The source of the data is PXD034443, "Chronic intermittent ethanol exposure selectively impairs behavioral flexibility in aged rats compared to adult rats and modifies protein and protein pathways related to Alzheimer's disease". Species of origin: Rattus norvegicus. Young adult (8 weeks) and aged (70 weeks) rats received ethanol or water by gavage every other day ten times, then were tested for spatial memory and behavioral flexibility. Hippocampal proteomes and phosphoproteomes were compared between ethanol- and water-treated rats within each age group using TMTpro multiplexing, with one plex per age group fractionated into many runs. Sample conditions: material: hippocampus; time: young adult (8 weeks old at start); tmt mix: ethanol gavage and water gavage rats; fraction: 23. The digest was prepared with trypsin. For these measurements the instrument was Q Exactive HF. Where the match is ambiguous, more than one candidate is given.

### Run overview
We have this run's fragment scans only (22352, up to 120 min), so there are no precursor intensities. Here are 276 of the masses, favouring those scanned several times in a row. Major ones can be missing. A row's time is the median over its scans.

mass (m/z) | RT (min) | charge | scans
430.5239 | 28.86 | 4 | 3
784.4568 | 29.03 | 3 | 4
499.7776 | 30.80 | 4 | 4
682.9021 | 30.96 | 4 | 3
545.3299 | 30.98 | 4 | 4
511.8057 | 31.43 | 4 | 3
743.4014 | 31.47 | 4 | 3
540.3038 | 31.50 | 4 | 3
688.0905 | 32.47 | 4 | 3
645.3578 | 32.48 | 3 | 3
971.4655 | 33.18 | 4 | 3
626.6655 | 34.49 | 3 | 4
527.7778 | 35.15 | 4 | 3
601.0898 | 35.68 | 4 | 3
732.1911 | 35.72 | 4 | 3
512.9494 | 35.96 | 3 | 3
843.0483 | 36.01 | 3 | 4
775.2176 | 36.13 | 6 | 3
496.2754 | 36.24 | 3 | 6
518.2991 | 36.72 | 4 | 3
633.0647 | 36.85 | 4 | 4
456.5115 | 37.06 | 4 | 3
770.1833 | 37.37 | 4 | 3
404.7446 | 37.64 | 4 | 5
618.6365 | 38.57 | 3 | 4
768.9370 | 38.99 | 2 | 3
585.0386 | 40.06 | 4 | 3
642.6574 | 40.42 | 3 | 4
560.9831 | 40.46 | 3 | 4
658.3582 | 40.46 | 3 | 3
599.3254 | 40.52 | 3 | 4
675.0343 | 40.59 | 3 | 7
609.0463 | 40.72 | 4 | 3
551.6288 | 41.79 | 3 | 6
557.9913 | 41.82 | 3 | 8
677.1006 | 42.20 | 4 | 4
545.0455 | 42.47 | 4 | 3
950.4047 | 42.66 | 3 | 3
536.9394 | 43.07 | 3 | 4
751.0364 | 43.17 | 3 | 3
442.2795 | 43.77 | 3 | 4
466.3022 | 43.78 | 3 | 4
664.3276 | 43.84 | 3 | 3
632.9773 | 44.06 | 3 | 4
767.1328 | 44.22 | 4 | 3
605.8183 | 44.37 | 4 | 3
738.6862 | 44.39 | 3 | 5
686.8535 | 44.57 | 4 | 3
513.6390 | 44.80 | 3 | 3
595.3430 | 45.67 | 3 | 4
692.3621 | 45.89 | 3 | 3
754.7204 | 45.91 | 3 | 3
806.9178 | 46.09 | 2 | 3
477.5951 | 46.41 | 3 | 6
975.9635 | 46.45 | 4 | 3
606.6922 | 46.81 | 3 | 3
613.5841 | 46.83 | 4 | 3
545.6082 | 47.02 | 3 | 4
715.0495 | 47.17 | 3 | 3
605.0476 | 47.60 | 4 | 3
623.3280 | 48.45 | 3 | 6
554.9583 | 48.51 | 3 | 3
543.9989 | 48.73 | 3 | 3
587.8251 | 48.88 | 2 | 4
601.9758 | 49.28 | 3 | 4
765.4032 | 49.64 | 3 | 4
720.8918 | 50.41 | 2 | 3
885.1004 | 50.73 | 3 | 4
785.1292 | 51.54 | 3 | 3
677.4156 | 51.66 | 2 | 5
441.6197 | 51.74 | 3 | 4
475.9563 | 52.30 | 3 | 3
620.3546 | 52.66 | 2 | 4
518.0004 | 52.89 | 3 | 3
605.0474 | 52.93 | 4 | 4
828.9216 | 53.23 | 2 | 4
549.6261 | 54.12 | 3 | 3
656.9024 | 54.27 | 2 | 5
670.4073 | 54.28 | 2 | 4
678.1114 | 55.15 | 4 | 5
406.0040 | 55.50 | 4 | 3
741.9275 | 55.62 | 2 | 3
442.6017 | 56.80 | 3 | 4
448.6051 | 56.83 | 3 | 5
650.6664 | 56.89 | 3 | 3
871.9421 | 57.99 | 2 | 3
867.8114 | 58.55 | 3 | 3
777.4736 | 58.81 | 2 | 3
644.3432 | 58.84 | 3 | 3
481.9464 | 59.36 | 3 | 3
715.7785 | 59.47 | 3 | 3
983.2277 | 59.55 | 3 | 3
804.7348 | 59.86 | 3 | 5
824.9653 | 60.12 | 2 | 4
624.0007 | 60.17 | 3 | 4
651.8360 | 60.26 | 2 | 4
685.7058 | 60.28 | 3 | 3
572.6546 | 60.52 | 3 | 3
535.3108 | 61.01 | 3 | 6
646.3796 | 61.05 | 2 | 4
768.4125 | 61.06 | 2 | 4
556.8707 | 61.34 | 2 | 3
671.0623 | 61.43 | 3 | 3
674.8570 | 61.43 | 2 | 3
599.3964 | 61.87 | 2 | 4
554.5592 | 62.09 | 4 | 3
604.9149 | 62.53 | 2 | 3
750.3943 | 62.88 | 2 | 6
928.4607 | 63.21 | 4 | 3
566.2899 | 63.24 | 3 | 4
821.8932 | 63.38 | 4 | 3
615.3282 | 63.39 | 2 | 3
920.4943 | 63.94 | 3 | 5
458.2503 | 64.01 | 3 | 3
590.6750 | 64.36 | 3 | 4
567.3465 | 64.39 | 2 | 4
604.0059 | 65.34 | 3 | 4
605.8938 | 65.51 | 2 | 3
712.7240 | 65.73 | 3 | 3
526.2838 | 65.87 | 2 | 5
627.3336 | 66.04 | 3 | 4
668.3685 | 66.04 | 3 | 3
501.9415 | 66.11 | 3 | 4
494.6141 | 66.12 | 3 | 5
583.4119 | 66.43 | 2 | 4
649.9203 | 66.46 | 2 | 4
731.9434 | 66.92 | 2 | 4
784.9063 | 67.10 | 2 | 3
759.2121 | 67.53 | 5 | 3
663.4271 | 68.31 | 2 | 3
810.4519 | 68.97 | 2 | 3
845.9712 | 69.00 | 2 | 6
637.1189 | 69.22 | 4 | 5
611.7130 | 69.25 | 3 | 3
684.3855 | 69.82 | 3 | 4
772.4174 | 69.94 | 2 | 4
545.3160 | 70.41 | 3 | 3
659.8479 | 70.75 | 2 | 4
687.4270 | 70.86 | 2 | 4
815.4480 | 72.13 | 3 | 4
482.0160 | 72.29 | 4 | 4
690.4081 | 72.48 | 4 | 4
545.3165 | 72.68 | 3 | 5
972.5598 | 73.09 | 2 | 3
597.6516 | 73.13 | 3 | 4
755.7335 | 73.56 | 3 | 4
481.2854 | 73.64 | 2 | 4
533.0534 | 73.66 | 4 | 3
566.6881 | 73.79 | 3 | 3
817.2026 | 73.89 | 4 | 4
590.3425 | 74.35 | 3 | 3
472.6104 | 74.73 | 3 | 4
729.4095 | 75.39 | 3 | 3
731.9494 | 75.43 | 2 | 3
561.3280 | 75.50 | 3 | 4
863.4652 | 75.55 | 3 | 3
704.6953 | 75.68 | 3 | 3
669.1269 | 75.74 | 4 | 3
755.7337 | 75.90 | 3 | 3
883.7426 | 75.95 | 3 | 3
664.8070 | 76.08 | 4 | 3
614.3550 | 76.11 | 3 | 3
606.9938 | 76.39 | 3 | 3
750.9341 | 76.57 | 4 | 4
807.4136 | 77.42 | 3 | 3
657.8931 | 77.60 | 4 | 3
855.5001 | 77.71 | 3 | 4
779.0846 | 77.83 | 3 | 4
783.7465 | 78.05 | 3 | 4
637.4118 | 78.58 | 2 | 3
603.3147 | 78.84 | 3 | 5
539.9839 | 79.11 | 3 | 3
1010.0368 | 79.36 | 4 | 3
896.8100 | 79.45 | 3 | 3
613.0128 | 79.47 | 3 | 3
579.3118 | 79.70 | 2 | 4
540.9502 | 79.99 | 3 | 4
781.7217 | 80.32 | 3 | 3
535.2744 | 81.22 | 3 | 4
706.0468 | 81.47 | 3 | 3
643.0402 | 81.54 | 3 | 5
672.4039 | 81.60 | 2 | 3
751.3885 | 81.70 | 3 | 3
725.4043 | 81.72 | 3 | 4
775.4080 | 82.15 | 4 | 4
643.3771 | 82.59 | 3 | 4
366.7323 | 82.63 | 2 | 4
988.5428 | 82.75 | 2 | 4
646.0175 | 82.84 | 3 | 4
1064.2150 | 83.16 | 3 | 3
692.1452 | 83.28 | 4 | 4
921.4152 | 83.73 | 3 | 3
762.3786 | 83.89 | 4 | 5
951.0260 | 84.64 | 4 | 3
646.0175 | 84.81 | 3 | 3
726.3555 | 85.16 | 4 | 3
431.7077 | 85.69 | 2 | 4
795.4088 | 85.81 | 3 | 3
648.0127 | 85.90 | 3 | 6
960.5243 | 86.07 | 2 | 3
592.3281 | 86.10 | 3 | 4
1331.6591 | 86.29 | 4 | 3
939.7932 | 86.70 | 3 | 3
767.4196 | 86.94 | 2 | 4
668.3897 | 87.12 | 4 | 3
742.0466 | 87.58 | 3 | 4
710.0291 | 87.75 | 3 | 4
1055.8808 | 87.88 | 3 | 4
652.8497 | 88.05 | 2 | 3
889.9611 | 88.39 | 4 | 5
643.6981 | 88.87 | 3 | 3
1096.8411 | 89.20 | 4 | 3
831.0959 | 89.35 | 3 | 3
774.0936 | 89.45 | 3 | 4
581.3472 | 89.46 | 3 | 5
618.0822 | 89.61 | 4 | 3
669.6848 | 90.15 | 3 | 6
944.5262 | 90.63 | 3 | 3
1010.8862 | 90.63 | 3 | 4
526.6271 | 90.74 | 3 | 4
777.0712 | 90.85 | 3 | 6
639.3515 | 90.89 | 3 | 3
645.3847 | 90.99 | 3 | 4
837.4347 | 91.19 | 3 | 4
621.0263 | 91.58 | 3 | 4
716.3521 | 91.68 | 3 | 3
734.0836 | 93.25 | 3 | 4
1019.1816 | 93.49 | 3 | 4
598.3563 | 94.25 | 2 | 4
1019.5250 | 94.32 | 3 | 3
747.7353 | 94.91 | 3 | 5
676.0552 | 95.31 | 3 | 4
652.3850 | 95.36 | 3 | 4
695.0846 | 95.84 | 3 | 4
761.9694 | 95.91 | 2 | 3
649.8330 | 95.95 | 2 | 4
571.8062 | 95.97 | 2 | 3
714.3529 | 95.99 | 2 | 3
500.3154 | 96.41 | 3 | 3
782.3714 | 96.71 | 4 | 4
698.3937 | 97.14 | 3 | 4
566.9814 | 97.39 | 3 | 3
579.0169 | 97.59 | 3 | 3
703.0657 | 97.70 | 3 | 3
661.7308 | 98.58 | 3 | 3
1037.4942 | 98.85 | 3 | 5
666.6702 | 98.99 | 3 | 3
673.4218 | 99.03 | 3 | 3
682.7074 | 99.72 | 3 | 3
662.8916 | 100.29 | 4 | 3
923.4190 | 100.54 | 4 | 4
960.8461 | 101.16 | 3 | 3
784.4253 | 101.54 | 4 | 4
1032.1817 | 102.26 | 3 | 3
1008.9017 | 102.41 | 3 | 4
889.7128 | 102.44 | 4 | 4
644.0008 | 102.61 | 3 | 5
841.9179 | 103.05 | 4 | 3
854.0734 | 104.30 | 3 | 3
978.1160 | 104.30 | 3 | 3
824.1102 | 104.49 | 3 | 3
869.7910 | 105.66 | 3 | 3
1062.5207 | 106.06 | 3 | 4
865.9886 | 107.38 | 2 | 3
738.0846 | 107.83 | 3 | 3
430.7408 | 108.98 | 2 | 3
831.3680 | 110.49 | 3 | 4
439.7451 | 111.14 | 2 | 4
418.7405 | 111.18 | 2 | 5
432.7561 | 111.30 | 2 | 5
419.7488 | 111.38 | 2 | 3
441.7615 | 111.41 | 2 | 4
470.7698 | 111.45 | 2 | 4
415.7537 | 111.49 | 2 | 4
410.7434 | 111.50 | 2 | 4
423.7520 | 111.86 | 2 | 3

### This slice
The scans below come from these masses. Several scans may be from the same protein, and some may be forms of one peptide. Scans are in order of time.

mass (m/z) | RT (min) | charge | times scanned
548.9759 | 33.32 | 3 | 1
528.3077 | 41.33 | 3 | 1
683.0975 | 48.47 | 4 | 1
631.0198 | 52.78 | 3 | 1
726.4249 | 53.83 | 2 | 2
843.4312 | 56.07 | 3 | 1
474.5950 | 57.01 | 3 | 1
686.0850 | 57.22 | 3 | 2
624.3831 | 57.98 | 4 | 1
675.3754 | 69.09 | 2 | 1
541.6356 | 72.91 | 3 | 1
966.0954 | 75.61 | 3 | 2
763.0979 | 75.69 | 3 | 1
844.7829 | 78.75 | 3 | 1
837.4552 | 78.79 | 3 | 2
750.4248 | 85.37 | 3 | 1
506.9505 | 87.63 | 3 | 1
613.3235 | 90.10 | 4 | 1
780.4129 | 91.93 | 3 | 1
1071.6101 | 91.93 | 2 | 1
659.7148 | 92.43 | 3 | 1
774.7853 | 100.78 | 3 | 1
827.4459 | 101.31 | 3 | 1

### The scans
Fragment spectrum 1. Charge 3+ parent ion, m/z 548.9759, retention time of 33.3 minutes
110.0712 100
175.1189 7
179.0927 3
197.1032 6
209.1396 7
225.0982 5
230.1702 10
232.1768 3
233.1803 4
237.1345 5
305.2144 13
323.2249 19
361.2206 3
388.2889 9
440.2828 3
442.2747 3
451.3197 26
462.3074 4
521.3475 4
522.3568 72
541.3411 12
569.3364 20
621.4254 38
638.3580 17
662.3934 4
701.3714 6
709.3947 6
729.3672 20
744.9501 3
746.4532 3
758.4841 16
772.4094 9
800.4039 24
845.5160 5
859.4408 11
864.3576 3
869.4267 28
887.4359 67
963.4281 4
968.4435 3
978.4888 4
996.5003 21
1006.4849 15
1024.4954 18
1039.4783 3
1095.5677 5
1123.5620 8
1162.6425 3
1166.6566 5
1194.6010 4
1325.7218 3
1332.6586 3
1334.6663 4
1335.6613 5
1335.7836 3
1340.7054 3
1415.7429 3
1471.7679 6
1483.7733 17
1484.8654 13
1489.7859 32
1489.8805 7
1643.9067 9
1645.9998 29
Plausible peptides: unassigned

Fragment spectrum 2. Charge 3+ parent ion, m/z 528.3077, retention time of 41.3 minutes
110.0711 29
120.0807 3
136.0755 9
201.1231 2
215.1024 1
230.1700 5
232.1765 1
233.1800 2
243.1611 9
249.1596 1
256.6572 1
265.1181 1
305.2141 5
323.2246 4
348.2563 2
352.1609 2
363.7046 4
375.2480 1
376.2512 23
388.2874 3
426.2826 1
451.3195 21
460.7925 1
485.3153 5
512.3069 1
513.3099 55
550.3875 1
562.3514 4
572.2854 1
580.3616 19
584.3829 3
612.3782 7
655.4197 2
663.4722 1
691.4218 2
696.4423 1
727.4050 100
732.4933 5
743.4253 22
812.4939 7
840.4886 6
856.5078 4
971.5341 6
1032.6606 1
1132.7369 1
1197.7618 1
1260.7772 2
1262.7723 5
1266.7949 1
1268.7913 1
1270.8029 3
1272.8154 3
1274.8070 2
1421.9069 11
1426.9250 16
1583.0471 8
Plausible peptides:
  (tmtpro)-AHVDIYEK(tmtpro), 99%
Fragment matches: immonium H (110.0711), immonium Y (136.0755), internal-VD (215.1024), intact tag (305.2141), a1 (348.2563), internal-HVD (352.1609), y3-NH3(2+) (363.7046), b1 (376.2512), y1 (451.3195), a2 (485.3153), b2 (513.3099), y2-H2O (562.3514), y2 (580.3616), a3 (584.3829), b3 (612.3782), b4 (727.4050), y3 (743.4253), a5 (812.4939), b5 (840.4886), y4 (856.5078), y5 (971.5341)

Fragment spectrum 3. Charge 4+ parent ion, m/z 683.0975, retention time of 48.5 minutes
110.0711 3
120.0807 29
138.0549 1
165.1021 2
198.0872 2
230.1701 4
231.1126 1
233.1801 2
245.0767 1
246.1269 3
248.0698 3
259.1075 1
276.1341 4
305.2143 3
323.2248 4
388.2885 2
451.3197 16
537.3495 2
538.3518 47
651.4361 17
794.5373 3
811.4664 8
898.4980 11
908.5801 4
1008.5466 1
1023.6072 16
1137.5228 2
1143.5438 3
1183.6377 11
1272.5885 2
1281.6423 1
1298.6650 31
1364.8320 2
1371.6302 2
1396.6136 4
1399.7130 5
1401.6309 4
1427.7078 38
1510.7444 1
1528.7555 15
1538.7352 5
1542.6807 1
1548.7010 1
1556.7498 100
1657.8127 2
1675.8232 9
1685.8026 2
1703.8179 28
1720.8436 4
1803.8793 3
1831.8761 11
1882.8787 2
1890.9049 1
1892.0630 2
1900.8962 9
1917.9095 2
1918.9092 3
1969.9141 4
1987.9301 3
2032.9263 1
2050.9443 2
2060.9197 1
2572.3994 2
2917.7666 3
Plausible peptides:
  (tmtpro)-GK(tmtpro)NDC(cam)DEEFQSC(cam)LSK(tmtpro), 99%
Fragment matches: immonium F (120.0807), internal-DE (245.0767), internal-SC(cam) (248.0698), internal-FQ (276.1341), intact tag (305.2143), y1 (451.3197), y2 (538.3518), y3 (651.4361), b2 (794.5373), y4 (811.4664), y5 (898.4980), b3 (908.5801), y6-H2O (1008.5466), b4 (1023.6072), b5 (1183.6377), b6-NH3 (1281.6423), b6 (1298.6650), a7 (1399.7130), b7 (1427.7078), a8 (1528.7555), b8-H2O (1538.7352), b8 (1556.7498), a9 (1675.8232), b9-H2O (1685.8026), b9 (1703.8179), a10 (1803.8793), b10 (1831.8761), a11 (1890.9049), b11-H2O (1900.8962), b11 (1918.9092), b12-H2O (2060.9197)

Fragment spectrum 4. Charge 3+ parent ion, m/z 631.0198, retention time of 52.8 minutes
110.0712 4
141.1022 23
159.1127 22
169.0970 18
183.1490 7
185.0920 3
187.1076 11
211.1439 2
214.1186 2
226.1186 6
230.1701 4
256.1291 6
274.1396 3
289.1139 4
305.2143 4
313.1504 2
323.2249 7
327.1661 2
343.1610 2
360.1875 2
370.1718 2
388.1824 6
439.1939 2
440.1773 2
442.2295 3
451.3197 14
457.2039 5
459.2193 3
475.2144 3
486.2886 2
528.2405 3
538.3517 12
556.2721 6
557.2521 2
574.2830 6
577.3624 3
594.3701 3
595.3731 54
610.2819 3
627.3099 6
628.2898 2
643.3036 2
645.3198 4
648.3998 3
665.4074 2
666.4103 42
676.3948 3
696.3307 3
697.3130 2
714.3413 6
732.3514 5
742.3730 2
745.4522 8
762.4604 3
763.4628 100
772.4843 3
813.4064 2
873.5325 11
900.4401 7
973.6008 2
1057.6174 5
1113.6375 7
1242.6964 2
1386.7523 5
Plausible peptides:
  SVSSNVASVSPIPAGSK(tmtpro), 99%
Fragment matches: a2 (159.1127), b2-H2O (169.0970), internal-PI-CO (183.1490), internal-SP (185.0920), b2 (187.1076), internal-PI (211.1439), internal-NV (214.1186), internal-PAG (226.1186), b3-H2O (256.1291), b3 (274.1396), internal-SSN (289.1139), intact tag (305.2143), internal-PAGS (313.1504), b4-H2O (343.1610), internal-VSSN (388.1824), y1 (451.3197), b5-H2O (457.2039), b5 (475.2144), y2 (538.3517), b6-H2O (556.2721), b6-NH3 (557.2521), b6 (574.2830), y3-H2O (577.3624), y3 (595.3731), b7-H2O (627.3099), b7-NH3 (628.2898), b7 (645.3198), y4-H2O (648.3998), y4 (666.4103), b8-H2O (714.3413), b8 (732.3514), y5-H2O (745.4522), y5 (763.4628), b9-H2O (813.4064), b10-H2O (900.4401), y7 (973.6008)

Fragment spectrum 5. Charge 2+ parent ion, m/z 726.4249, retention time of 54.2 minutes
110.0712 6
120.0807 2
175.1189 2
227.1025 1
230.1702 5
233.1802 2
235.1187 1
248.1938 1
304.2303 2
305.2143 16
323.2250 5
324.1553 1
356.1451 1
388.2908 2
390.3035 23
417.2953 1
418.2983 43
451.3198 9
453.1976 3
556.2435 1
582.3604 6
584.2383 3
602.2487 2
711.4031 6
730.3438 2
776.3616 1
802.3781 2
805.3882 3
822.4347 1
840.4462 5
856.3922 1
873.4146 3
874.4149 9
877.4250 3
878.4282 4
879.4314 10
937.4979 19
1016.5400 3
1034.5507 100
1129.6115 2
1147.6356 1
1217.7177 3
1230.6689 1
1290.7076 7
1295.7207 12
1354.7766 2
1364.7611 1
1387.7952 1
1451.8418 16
Plausible peptides:
  (tmtpro)-IPPEEMK(tmtpro), 99%
Fragment matches: internal-PE (227.1025), intact tag (305.2143), internal-PPE (324.1553), internal-PEE (356.1451), a1 (390.3035), b1 (418.2983), y1 (451.3198), internal-PPEE (453.1976), y2 (582.3604), internal-PPEEM (584.2383), y3 (711.4031), y4-H2O (822.4347), y4 (840.4462), y5 (937.4979), y6-H2O (1016.5400), y6 (1034.5507), precursor (1451.8418)

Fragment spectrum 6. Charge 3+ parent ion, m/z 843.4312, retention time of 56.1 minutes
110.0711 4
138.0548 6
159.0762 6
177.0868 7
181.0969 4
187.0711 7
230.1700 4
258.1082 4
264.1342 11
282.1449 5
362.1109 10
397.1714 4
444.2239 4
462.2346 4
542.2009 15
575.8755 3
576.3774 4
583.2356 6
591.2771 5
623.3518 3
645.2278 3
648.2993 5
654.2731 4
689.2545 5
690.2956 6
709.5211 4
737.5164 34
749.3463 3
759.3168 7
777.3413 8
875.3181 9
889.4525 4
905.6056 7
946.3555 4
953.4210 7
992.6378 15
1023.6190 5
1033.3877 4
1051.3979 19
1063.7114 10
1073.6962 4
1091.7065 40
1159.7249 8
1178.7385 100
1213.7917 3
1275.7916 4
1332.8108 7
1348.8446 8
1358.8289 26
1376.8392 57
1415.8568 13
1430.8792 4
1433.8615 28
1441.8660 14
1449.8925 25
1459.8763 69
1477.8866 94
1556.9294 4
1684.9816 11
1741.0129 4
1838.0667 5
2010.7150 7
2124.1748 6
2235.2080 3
Plausible peptides:
  (tmtpro)-K(tmtpro)PASVSPTTPPS(ph)PTEGEAS, 98%
Fragment matches: y2-H2O (159.0762), y2 (177.0868), internal-EG (187.0711), internal-GEA (258.1082), internal-PPS(ph) (362.1109), internal-PPS(ph)PTE (689.2545), y7 (690.2956), a1 (709.5211), b1 (737.5164), y8-H3PO4 (759.3168), b3 (905.6056), y10-H3PO4 (953.4210), b4 (992.6378), y10-H2O (1033.3877), y10 (1051.3979), a5 (1063.7114), b5-H2O (1073.6962), b5 (1091.7065), b6 (1178.7385), b7 (1275.7916), a8 (1348.8446), b8-H2O (1358.8289), b8 (1376.8392), a9 (1449.8925), b9-H2O (1459.8763), b9 (1477.8866), b10-H2O (1556.9294), b12-H3PO4 (1741.0129), b13-H3PO4 (1838.0667)

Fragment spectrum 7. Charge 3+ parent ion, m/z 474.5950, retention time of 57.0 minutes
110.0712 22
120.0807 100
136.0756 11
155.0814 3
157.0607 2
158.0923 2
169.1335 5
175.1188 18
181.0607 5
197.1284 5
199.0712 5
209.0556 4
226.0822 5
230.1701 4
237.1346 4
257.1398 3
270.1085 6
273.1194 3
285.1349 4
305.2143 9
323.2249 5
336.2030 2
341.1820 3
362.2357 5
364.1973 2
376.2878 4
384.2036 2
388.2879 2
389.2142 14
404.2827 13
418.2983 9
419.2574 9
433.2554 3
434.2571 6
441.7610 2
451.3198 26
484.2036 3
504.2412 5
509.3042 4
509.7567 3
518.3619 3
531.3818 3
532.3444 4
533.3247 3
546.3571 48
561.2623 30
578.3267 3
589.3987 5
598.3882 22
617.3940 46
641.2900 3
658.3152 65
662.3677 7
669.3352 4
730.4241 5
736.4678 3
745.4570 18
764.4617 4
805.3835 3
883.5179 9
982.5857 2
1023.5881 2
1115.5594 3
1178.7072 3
Plausible peptides:
  (tmtpro)-VAAAFPGDVDR, 99%
Fragment matches: immonium F (120.0807), internal-PG (155.0814), y1-NH3 (158.0923), y1 (175.1188), internal-PGD (270.1085), y2-NH3 (273.1194), intact tag (305.2143), a1 (376.2878), y3 (389.2142), b1 (404.2827), internal-PGDVD (484.2036), y4 (504.2412), a3 (518.3619), b3 (546.3571), y5 (561.2623), a4 (589.3987), b4 (617.3940), y6-NH3 (641.2900), y6 (658.3152), a5 (736.4678), b5 (764.4617), y7 (805.3835)

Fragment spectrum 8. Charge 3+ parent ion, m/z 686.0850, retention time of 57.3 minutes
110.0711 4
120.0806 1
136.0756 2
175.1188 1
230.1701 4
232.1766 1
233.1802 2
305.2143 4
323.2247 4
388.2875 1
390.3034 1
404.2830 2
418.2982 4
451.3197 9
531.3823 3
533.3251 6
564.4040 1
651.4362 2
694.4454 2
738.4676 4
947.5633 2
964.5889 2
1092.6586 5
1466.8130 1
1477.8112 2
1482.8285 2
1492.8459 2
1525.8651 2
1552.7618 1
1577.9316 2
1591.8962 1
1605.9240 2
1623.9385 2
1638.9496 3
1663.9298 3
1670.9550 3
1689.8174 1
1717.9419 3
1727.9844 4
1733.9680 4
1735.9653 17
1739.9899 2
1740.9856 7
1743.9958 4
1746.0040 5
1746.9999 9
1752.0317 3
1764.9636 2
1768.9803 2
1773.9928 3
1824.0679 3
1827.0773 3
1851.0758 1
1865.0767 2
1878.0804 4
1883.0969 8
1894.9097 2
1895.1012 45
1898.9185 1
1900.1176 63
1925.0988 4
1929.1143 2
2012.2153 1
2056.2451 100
Plausible peptides:
  (tmtpro)-LLYNRPGTVSSLK(tmtpro), 90%
Fragment matches: immonium Y (136.0756), intact tag (305.2143), a1 (390.3034), b1 (418.2982), y1 (451.3197), b2 (531.3823), y2 (564.4040), y3 (651.4362), b3 (694.4454), y4 (738.4676), b5-NH3 (947.5633), b5 (964.5889), y8 (1092.6586), b11 (1492.8459), y11 (1525.8651), a12 (1577.9316), b12 (1605.9240), y12 (1638.9496), precursor (2056.2451)

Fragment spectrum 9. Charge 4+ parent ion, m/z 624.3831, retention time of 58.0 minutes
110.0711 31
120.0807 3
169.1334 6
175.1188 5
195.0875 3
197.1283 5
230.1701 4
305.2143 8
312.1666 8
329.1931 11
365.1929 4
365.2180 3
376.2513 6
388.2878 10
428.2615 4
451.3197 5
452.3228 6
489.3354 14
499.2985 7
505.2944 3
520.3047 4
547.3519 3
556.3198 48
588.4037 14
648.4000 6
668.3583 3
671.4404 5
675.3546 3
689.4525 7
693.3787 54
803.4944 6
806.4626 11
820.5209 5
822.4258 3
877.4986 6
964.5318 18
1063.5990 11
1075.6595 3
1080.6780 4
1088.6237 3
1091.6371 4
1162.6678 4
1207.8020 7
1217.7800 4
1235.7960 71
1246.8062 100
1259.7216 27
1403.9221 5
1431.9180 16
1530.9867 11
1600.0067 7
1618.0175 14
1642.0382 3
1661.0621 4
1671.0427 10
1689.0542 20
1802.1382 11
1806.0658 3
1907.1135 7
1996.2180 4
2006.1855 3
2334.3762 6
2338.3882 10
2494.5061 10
Plausible peptides:
  (tmtpro)-ALVTNK(tmtpro)PVVSALHGAVPGR, 99%
Fragment matches: immonium H (110.0711), internal-PV-CO (169.1334), y1 (175.1188), internal-HG (195.0875), internal-PV (197.1283), intact tag (305.2143), y3-NH3 (312.1666), y3 (329.1931), internal-HGAV (365.1929), b1 (376.2513), y4 (428.2615), b2 (489.3354), y5 (499.2985), internal-NK(tmtpro) (547.3519), y6 (556.3198), b3 (588.4037), internal-TNK(tmtpro) (648.4000), b4-H2O (671.4404), b4 (689.4525), y7 (693.3787), b5 (803.4944), y8 (806.4626), y9 (877.4986), y10 (964.5318), y11 (1063.5990), y12 (1162.6678), a6 (1207.8020), b6-H2O (1217.7800), b6 (1235.7960), y13 (1259.7216), a8 (1403.9221), b8 (1431.9180), b9 (1530.9867), b10-H2O (1600.0067), b10 (1618.0175), a11 (1661.0621), b11-H2O (1671.0427), b11 (1689.0542), b12 (1802.1382), y15 (1806.0658), y16 (1907.1135), b14 (1996.2180), y17 (2006.1855), precursor (2494.5061)

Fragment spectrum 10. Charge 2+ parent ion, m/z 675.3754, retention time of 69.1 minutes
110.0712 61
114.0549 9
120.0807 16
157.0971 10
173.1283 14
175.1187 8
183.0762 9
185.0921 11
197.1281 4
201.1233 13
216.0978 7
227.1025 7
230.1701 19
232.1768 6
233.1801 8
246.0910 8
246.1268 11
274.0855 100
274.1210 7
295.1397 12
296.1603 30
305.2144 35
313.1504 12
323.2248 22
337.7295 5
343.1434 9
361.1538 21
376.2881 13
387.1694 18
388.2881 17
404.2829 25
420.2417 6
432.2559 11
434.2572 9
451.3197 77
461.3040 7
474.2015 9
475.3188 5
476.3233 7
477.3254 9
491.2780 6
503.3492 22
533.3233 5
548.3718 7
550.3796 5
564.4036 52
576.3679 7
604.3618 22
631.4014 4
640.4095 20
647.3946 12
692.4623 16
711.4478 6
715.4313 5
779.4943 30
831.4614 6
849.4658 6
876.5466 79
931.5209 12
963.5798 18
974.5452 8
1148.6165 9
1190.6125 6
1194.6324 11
Plausible peptides:
  (ac)-AC(cam)LSPSQLK(tmtpro), 99%
Fragment matches: b1 (114.0549), a2 (246.0910), b2 (274.0855), internal-PSQ-H2O (295.1397), intact tag (305.2144), internal-PSQ (313.1504), internal-C(cam)LS-H2O (343.1434), internal-C(cam)LS (361.1538), b3 (387.1694), y1 (451.3197), b4 (474.2015), y2 (564.4036), y3 (692.4623), y4 (779.4943), y5 (876.5466), y6 (963.5798)

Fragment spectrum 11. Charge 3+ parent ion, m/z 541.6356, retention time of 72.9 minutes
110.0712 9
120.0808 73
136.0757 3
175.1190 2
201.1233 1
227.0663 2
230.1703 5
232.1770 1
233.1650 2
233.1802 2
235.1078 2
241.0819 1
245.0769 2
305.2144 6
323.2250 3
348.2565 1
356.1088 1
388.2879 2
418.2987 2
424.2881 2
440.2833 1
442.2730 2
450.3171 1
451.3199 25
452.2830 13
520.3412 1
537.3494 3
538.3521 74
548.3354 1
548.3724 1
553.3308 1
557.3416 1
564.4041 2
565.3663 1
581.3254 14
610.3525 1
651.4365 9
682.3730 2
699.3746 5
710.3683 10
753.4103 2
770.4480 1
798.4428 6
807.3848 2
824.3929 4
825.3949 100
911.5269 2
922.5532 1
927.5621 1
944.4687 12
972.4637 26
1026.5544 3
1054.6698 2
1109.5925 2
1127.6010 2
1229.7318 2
Plausible peptides:
  (tmtpro)-FEEDFISK(tmtpro), 99%
Fragment matches: immonium F (120.0808), internal-IS (201.1233), internal-ED-H2O (227.0663), internal-ED (245.0769), intact tag (305.2144), a1 (424.2881), y1 (451.3199), b1 (452.2830), y2-H2O (520.3412), y2 (538.3521), a2 (553.3308), b2 (581.3254), y3 (651.4365), a3 (682.3730), b3 (710.3683), b4-H2O (807.3848), b4 (825.3949), a5 (944.4687), b5 (972.4637)

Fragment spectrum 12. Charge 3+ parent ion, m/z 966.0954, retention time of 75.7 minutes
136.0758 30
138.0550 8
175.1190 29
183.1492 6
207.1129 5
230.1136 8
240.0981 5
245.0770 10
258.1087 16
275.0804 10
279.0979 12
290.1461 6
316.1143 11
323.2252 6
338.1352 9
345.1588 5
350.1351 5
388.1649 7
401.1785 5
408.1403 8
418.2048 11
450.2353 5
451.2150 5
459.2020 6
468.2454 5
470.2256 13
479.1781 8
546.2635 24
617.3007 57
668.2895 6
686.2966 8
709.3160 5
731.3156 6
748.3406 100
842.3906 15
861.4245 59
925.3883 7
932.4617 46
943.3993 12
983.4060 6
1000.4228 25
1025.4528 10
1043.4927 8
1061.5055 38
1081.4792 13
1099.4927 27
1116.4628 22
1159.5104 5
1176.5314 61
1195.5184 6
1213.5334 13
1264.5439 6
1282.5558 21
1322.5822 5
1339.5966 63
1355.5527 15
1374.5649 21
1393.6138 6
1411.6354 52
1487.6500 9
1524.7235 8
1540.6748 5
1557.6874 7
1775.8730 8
Plausible peptides:
  QEPLGSDSEGVNC(cam)LAYDEAIMAQQDR, 99%
Fragment matches: immonium Y (136.0758), y1 (175.1190), a2 (230.1136), b2-H2O (240.0981), internal-DE (245.0770), b2 (258.1087), internal-NC(cam) (275.0804), internal-YD (279.0979), y2 (290.1461), internal-DEA (316.1143), b3-NH3 (338.1352), internal-C(cam)LA (345.1588), internal-AYD (350.1351), internal-NC(cam)L (388.1649), y3-NH3 (401.1785), internal-YDE (408.1403), y3 (418.2048), b4-H2O (450.2353), b4-NH3 (451.2150), internal-NC(cam)LA (459.2020), b4 (468.2454), internal-PLGSD (470.2256), internal-AYDE (479.1781), y4 (546.2635), y5 (617.3007), b7-H2O (709.3160), y6-NH3 (731.3156), y6 (748.3406), y7 (861.4245), b9-H2O (925.3883), y8 (932.4617), b9 (943.3993), b10 (1000.4228), y9-H2O (1043.4927), y9 (1061.5055), b11-H2O (1081.4792), b11 (1099.4927), y10-NH3 (1159.5104), y10 (1176.5314), b12-H2O (1195.5184), b12 (1213.5334), y11 (1339.5966), b13-H2O (1355.5527), y12-NH3 (1393.6138), b15 (1557.6874)

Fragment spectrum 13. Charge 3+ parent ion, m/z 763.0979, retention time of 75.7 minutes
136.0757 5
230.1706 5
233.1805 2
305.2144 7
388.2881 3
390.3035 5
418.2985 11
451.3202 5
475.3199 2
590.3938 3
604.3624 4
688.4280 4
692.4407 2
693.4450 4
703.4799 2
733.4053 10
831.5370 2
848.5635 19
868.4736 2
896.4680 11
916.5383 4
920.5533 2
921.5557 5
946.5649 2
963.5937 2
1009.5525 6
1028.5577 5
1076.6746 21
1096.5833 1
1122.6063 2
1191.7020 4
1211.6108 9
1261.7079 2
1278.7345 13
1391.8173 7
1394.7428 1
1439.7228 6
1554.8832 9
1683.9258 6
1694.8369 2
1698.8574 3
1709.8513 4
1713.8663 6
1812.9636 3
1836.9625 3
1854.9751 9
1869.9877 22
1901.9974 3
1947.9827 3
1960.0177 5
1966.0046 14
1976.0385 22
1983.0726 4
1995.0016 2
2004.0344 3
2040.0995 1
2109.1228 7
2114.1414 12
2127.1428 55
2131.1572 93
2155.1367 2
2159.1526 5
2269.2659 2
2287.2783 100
Plausible peptides:
  (tmtpro)-IGEEYISDLDQLRK(tmtpro), 99%
Fragment matches: immonium Y (136.0757), intact tag (305.2144), a1 (390.3035), b1 (418.2985), y1 (451.3202), b2 (475.3199), y2-NH3 (590.3938), b3 (604.3624), y3-NH3 (703.4799), b4 (733.4053), y4-NH3 (831.5370), y4 (848.5635), a5 (868.4736), b5 (896.4680), y5-NH3 (946.5649), y5 (963.5937), b6 (1009.5525), y6 (1076.6746), b7 (1096.5833), y7 (1191.7020), b8 (1211.6108), y8-NH3 (1261.7079), y8 (1278.7345), y9 (1391.8173), b10 (1439.7228), y10 (1554.8832), y11 (1683.9258), y12 (1812.9636), b13 (1836.9625), y13 (1869.9877), precursor (2287.2783)

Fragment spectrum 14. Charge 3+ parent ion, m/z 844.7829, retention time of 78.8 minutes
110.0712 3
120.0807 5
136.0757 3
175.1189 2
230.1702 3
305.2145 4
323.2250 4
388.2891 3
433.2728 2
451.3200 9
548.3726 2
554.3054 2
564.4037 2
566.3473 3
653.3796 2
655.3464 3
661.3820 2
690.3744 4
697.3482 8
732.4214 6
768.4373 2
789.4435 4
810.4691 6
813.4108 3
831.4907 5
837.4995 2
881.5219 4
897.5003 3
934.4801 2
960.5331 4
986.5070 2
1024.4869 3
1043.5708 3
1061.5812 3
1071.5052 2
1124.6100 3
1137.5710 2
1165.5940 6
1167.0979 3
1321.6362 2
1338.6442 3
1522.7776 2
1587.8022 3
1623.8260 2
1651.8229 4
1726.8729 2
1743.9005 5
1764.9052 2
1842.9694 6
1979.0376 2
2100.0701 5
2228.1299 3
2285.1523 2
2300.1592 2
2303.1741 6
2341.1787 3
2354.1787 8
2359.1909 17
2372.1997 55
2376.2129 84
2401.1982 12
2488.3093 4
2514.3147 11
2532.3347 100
Plausible peptides: none found

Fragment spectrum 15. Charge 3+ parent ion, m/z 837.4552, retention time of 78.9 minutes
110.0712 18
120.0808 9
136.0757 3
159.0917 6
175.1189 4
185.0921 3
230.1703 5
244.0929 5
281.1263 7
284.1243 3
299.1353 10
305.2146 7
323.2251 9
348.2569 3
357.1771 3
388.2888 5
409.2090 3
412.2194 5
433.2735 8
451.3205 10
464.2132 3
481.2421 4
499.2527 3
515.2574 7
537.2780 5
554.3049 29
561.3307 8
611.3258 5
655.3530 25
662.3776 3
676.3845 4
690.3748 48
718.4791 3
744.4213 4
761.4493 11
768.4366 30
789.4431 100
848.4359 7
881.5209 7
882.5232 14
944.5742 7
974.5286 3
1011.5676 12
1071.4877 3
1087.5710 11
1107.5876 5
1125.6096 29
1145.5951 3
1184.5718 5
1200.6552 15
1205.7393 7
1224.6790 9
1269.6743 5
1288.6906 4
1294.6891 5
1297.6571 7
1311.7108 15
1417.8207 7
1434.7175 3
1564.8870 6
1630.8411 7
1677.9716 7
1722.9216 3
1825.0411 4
Plausible peptides:
  (tmtpro)-QQEVPSNLSVNELLTPQGPR, 99%
Fragment matches: y1 (175.1189), internal-PS (185.0921), internal-NE (244.0929), internal-PSN-H2O (281.1263), internal-PSN (299.1353), intact tag (305.2146), internal-QEV (357.1771), internal-PSNL (412.2194), b1 (433.2735), internal-PSNLS (499.2527), y5-NH3 (537.2780), y5 (554.3049), b2 (561.3307), y6 (655.3530), a3 (662.3776), b3 (690.3748), a4 (761.4493), y7 (768.4366), b4 (789.4431), y8 (881.5209), b7 (1087.5710), y10-NH3 (1107.5876), b8 (1200.6552), b9-H2O (1269.6743)

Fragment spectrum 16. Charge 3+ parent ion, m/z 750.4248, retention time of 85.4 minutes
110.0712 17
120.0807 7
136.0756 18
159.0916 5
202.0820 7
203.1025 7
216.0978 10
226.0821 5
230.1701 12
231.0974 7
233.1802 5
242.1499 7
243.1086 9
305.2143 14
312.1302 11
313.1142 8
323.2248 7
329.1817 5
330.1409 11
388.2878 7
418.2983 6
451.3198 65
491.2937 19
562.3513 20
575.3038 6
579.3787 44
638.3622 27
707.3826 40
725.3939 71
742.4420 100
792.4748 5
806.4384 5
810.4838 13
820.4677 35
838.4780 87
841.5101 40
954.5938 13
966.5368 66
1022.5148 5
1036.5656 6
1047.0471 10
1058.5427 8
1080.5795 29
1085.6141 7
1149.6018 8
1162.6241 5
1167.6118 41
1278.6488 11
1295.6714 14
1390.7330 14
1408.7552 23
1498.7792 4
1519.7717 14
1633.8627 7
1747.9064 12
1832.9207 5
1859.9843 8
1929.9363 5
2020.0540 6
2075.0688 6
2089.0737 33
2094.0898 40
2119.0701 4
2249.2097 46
Plausible peptides:
  (tmtpro)-WFSIQNSQLVYQK(tmtpro), 99%
Fragment matches: immonium F (120.0807), immonium Y (136.0756), immonium W (159.0916), internal-NS (202.0820), internal-SQ (216.0978), internal-IQ (242.1499), internal-QN (243.1086), intact tag (305.2143), internal-QNS-H2O (312.1302), internal-SIQ (329.1817), internal-QNS (330.1409), y1 (451.3198), b1 (491.2937), y2-NH3 (562.3513), y2 (579.3787), b2 (638.3622), b3-H2O (707.3826), b3 (725.3939), y3 (742.4420), a4 (810.4838), b4-H2O (820.4677), b4 (838.4780), y4 (841.5101), y5 (954.5938), b5 (966.5368), b6 (1080.5795), b7-H2O (1149.6018), b7 (1167.6118), b8-NH3 (1278.6488), b8 (1295.6714), b9-H2O (1390.7330), b9 (1408.7552)

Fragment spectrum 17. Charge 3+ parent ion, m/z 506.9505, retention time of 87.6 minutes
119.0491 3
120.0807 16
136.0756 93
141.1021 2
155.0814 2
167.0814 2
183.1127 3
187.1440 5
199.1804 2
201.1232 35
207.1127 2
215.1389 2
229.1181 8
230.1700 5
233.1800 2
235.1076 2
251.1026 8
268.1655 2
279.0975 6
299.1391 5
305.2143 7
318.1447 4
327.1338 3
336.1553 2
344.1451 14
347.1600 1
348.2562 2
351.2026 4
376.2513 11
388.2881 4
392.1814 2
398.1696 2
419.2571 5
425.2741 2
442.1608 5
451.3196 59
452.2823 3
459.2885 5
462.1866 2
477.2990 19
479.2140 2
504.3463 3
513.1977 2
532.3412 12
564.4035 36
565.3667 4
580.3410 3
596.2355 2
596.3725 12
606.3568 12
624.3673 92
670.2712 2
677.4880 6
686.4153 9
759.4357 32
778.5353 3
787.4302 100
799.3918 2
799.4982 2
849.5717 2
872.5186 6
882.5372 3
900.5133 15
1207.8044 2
Plausible peptides:
  DLDYYATLLK(tmtpro), 99%
Fragment matches: immonium Y (136.0756), a2 (201.1232), b2 (229.1181), intact tag (305.2143), internal-YAT-H2O (318.1447), internal-YAT (336.1553), b3 (344.1451), internal-LDY (392.1814), internal-YYA (398.1696), internal-DYY (442.1608), y1 (451.3196), internal-DYYA (513.1977), y2 (564.4035), b5 (670.2712), y3 (677.4880), y4 (778.5353), y5 (849.5717)

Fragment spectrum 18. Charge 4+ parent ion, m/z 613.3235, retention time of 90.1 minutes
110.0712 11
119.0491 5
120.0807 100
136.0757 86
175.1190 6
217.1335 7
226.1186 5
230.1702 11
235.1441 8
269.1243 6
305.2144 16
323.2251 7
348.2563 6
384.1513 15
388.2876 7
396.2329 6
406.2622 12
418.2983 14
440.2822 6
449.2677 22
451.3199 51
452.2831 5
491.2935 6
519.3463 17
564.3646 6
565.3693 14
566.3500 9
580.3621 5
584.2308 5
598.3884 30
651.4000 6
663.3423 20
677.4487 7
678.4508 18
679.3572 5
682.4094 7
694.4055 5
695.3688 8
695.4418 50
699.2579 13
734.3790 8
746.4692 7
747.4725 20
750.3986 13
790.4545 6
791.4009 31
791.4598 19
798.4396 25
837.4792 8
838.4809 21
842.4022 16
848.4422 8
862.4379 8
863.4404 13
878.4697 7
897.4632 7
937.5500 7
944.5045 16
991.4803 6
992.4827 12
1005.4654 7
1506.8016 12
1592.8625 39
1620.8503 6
Plausible peptides:
  (tmtpro)-TLYDFPGNDAEDLPFK(tmtpro), 90%
Fragment matches: immonium F (120.0807), immonium Y (136.0757), internal-PGN (269.1243), intact tag (305.2144), internal-PGND (384.1513), b1 (406.2622), y1 (451.3199), b2 (519.3463), internal-PGNDAE (584.2308), y2 (598.3884), b3 (682.4094), y3 (695.4418), b5 (944.5045)

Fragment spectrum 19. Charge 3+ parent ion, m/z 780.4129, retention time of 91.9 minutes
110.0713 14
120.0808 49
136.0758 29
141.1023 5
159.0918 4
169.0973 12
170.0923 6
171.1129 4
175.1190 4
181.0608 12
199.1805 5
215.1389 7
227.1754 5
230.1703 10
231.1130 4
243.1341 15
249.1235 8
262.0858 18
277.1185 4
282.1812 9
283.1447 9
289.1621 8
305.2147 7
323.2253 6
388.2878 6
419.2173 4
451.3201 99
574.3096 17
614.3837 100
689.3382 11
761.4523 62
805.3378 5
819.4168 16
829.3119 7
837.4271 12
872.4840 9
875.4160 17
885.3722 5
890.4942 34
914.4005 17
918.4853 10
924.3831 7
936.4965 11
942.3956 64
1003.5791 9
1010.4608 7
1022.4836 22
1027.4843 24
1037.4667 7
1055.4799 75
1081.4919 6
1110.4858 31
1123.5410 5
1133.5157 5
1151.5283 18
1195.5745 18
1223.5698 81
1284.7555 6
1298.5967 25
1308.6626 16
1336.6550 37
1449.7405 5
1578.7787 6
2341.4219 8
Plausible peptides:
  IGDQEFDHLPALLEFYK(tmtpro), 99%
Fragment matches: immonium H (110.0713), immonium F (120.0808), immonium Y (136.0758), internal-PA-CO (141.1023), internal-PA (169.0973), b2 (171.1129), internal-LL-CO (199.1805), internal-LE-CO (215.1389), internal-LL (227.1754), internal-LE (243.1341), internal-EF-CO (249.1235), internal-EF (277.1185), internal-LPA (282.1812), intact tag (305.2147), y1 (451.3201), y2 (614.3837), y3 (761.4523), b7 (805.3378), y4-H2O (872.4840), y4 (890.4942), a8 (914.4005), b8-H2O (924.3831), b8 (942.3956), y5 (1003.5791), a9 (1027.4843), b9-H2O (1037.4667), b9 (1055.4799), a11 (1195.5745), b11 (1223.5698), y8 (1284.7555), a12 (1308.6626), b12 (1336.6550), b13 (1449.7405), b14 (1578.7787)

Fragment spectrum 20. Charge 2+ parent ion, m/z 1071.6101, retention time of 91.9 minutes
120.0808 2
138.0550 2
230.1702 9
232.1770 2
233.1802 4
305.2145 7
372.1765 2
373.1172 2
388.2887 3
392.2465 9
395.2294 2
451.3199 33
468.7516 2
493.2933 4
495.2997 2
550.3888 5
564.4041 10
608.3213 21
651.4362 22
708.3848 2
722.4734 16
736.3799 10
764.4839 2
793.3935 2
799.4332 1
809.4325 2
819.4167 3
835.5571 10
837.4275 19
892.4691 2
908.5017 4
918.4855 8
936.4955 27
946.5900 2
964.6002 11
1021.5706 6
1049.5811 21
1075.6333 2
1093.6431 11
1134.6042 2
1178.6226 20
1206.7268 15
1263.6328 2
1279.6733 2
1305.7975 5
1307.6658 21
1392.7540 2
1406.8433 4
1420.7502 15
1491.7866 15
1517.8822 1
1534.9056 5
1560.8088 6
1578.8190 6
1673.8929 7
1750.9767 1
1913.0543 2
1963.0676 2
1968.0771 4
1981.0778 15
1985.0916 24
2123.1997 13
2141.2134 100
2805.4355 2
Plausible peptides:
  (tmtpro)-STDQTVLEELASIK(tmtpro), 99%
Fragment matches: intact tag (305.2145), internal-LEE (372.1765), b1 (392.2465), y1 (451.3199), b2 (493.2933), y2 (564.4041), b3 (608.3213), y3 (651.4362), a4 (708.3848), y4 (722.4734), b4 (736.3799), a5 (809.4325), b5-H2O (819.4167), y5 (835.5571), b5 (837.4275), a6 (908.5017), b6-H2O (918.4855), b6 (936.4955), y6-H2O (946.5900), y6 (964.6002), b7 (1049.5811), y7-H2O (1075.6333), y7 (1093.6431), b8 (1178.6226), y8 (1206.7268), a9 (1279.6733), y9 (1305.7975), b9 (1307.6658), a10 (1392.7540), y10 (1406.8433), b10 (1420.7502), b11 (1491.7866), y11-NH3 (1517.8822), y11 (1534.9056), b12-H2O (1560.8088), b12 (1578.8190), b13-H2O (1673.8929), y13 (1750.9767)

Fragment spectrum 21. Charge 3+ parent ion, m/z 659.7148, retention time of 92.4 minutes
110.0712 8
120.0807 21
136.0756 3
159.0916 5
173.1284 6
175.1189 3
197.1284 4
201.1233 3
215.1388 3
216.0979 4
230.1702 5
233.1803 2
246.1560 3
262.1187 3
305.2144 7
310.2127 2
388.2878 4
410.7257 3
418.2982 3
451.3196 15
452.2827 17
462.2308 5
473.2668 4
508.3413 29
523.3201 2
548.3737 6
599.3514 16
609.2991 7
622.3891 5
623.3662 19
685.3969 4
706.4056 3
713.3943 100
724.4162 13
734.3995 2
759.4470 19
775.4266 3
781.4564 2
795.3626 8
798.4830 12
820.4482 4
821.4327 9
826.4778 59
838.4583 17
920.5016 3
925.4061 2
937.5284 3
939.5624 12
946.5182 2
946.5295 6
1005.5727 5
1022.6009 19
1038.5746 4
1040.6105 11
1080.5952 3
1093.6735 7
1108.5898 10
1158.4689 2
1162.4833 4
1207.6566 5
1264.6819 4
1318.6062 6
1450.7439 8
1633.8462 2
Plausible peptides:
  (tmtpro)-FFNILTVNTDGK(tmtpro), 99%
Fragment matches: immonium F (120.0807), internal-TV-CO (173.1284), internal-LT-H2O (197.1284), internal-TV (201.1233), internal-LT (215.1388), internal-NT (216.0979), internal-FN (262.1187), intact tag (305.2144), y5-H2O(2+) (410.7257), y1 (451.3196), b1 (452.2827), y2 (508.3413), b2 (599.3514), y3 (623.3662), a3 (685.3969), y4-H2O (706.4056), b3 (713.3943), y4 (724.4162), a4 (798.4830), y5-H2O (820.4482), y5-NH3 (821.4327), b4 (826.4778), y5 (838.4583), y6-NH3 (920.5016), y6 (937.5284), b5 (939.5624), b6-H2O (1022.6009), y7 (1038.5746), b6 (1040.6105)
Apparently also in the isolation window: (tmtpro)-AFVHWYVGEGMEEGEFSEAR [z=4] - y1 (175.1189), y2 (246.1560), y4 (462.2308), b2 (523.3201), y5 (609.2991), b3 (622.3891), b4 (759.4470), y7 (795.3626), b6 (1108.5898), b7 (1207.6566), b8 (1264.6819), b10 (1450.7439)

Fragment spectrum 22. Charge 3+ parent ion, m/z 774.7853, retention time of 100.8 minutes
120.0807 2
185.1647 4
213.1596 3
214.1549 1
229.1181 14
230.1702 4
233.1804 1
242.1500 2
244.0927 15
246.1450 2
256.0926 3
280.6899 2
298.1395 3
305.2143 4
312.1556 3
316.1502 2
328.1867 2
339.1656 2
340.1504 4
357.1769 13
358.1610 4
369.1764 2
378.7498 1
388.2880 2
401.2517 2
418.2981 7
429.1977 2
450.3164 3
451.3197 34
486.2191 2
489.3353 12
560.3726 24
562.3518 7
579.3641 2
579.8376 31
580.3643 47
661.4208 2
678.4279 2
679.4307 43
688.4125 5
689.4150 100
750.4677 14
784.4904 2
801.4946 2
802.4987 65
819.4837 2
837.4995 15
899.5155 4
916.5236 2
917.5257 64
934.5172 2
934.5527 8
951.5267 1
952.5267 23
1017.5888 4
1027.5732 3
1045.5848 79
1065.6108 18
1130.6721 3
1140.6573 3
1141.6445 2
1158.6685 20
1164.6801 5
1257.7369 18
Plausible peptides:
  (tmtpro)-LAAELDQLVIDSAVEK(tmtpro), 99%
Fragment matches: internal-LV-CO (185.1647), internal-LV (213.1596), internal-QL-CO (214.1549), internal-LD (229.1181), internal-QL (242.1500), internal-DQ (244.0927), internal-IDS-H2O (298.1395), intact tag (305.2143), internal-IDS (316.1502), internal-VID (328.1867), internal-ELD-H2O (340.1504), internal-LDQ (357.1769), internal-ELD (358.1610), b1 (418.2981), internal-AELD (429.1977), y1 (451.3197), internal-ELDQ (486.2191), b2 (489.3353), b3 (560.3726), y2-H2O (562.3518), y2 (580.3643), y3-H2O (661.4208), y3 (679.4307), b4 (689.4150), y4 (750.4677), b5-H2O (784.4904), b5 (802.4987), y5-H2O (819.4837), y5 (837.4995), b6-H2O (899.5155), b6 (917.5257), y6-H2O (934.5172), y6 (952.5267), a7 (1017.5888), b7-H2O (1027.5732), b7 (1045.5848), y7 (1065.6108), a8 (1130.6721), b8-H2O (1140.6573), b8-NH3 (1141.6445), b8 (1158.6685), y8 (1164.6801), b9 (1257.7369)

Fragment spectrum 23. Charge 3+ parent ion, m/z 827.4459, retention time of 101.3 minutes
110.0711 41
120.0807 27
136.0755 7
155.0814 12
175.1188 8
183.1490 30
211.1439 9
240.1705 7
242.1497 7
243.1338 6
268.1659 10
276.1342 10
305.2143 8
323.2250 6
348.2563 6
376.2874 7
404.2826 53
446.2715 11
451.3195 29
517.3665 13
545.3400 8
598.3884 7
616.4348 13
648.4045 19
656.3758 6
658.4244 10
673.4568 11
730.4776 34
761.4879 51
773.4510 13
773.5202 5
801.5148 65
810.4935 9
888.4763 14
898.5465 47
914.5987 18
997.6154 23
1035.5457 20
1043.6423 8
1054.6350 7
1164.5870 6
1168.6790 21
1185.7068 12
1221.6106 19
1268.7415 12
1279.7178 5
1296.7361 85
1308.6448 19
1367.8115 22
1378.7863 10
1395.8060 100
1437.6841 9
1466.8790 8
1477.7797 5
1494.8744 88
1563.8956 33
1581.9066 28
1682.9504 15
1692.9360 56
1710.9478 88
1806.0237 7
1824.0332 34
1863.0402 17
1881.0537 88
Plausible peptides:
  (tmtpro)-VLVGGALEESGEFDDLVSALR, 99%
Fragment matches: immonium F (120.0807), y1 (175.1188), internal-GAL (242.1497), intact tag (305.2143), a1 (376.2874), b1 (404.2826), y4 (446.2715), b2 (517.3665), y5 (545.3400), b3 (616.4348), y6 (658.4244), b4 (673.4568), b5 (730.4776), y7 (773.4510), a6 (773.5202), b6 (801.5148), y8 (888.4763), b7 (914.5987), y9 (1035.5457), b8 (1043.6423), y10 (1164.5870), y11 (1221.6106), y12 (1308.6448), y13 (1437.6841)

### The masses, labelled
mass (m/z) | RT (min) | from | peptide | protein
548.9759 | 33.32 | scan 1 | not assigned | -
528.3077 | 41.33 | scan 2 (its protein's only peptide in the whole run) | (tmtpro)-AHVDIYEK(tmtpro) | Fdxr (rests on one peptide)
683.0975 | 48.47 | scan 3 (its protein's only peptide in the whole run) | (tmtpro)-GK(tmtpro)NDC(cam)DEEFQSC(cam)LSK(tmtpro) | Pla2g12a (rests on one peptide)
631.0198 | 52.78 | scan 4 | SVSSNVASVSPIPAGSK(tmtpro) | Dync1li1
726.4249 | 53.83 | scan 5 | (tmtpro)-IPPEEMK(tmtpro) | Dync1li1
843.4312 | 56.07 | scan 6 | (tmtpro)-K(tmtpro)PASVSPTTPPS(ph)PTEGEAS | Dync1li1
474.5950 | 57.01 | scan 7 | (tmtpro)-VAAAFPGDVDR | Pygm
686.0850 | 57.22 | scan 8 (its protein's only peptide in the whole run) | (tmtpro)-LLYNRPGTVSSLK(tmtpro) | Dek (rests on one peptide)
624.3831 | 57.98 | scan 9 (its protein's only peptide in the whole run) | (tmtpro)-ALVTNK(tmtpro)PVVSALHGAVPGR | a variant or close relative of Grin2b (rests on one peptide)
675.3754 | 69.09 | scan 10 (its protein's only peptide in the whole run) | (ac)-AC(cam)LSPSQLK(tmtpro) | Phyhd1 (rests on one peptide)
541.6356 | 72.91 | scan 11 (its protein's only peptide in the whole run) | (tmtpro)-FEEDFISK(tmtpro) | Snx18 (rests on one peptide)
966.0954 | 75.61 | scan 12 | QEPLGSDSEGVNC(cam)LAYDEAIMAQQDR | Otub1
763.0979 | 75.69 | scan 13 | (tmtpro)-IGEEYISDLDQLRK(tmtpro) | Pygm
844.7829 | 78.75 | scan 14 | not assigned | -
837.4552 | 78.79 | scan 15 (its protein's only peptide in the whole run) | (tmtpro)-QQEVPSNLSVNELLTPQGPR | Araf (rests on one peptide)
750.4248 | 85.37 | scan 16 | (tmtpro)-WFSIQNSQLVYQK(tmtpro) | Acap3
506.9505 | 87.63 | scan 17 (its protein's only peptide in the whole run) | DLDYYATLLK(tmtpro) | Ap1b1 (rests on one peptide)
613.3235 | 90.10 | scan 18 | (tmtpro)-TLYDFPGNDAEDLPFK(tmtpro) | Crkl
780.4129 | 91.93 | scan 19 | IGDQEFDHLPALLEFYK(tmtpro) | Crkl
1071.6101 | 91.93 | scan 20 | (tmtpro)-STDQTVLEELASIK(tmtpro) | Ranbp9
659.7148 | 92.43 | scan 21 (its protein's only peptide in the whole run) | (tmtpro)-FFNILTVNTDGK(tmtpro) | Ggh (rests on one peptide)
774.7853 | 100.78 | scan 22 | (tmtpro)-LAAELDQLVIDSAVEK(tmtpro) | Acap3
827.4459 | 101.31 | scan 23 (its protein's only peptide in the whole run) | (tmtpro)-VLVGGALEESGEFDDLVSALR | Daam2 (rests on one peptide)

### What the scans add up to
- Scans 4, 5 and 6: 3 peptides of Cytoplasmic dynein 1 light intermediate chain 1 (Dync1li1, Q9QXU8). These scans cover residues 178-184, 412-428 and 505-523 of its 523 residues.
- Scans 7 and 13: 2 peptides of Glycogen phosphorylase, muscle form (Pygm, P09812). These scans cover residues 415-425 and 508-521 of its 842 residues.
- Scans 16 and 22: 2 peptides of Arf-GAP with coiled-coil, ANK repeat and PH domain-containing protein (Acap3, A0A8I6A5L6). These scans cover residues 218-233 and 290-302 of its 910 residues.
- Scans 18 and 19: 2 peptides of Crk-like protein (Crkl, Q5U2U2). These scans cover residues 73-89 and 130-145 of its 303 residues.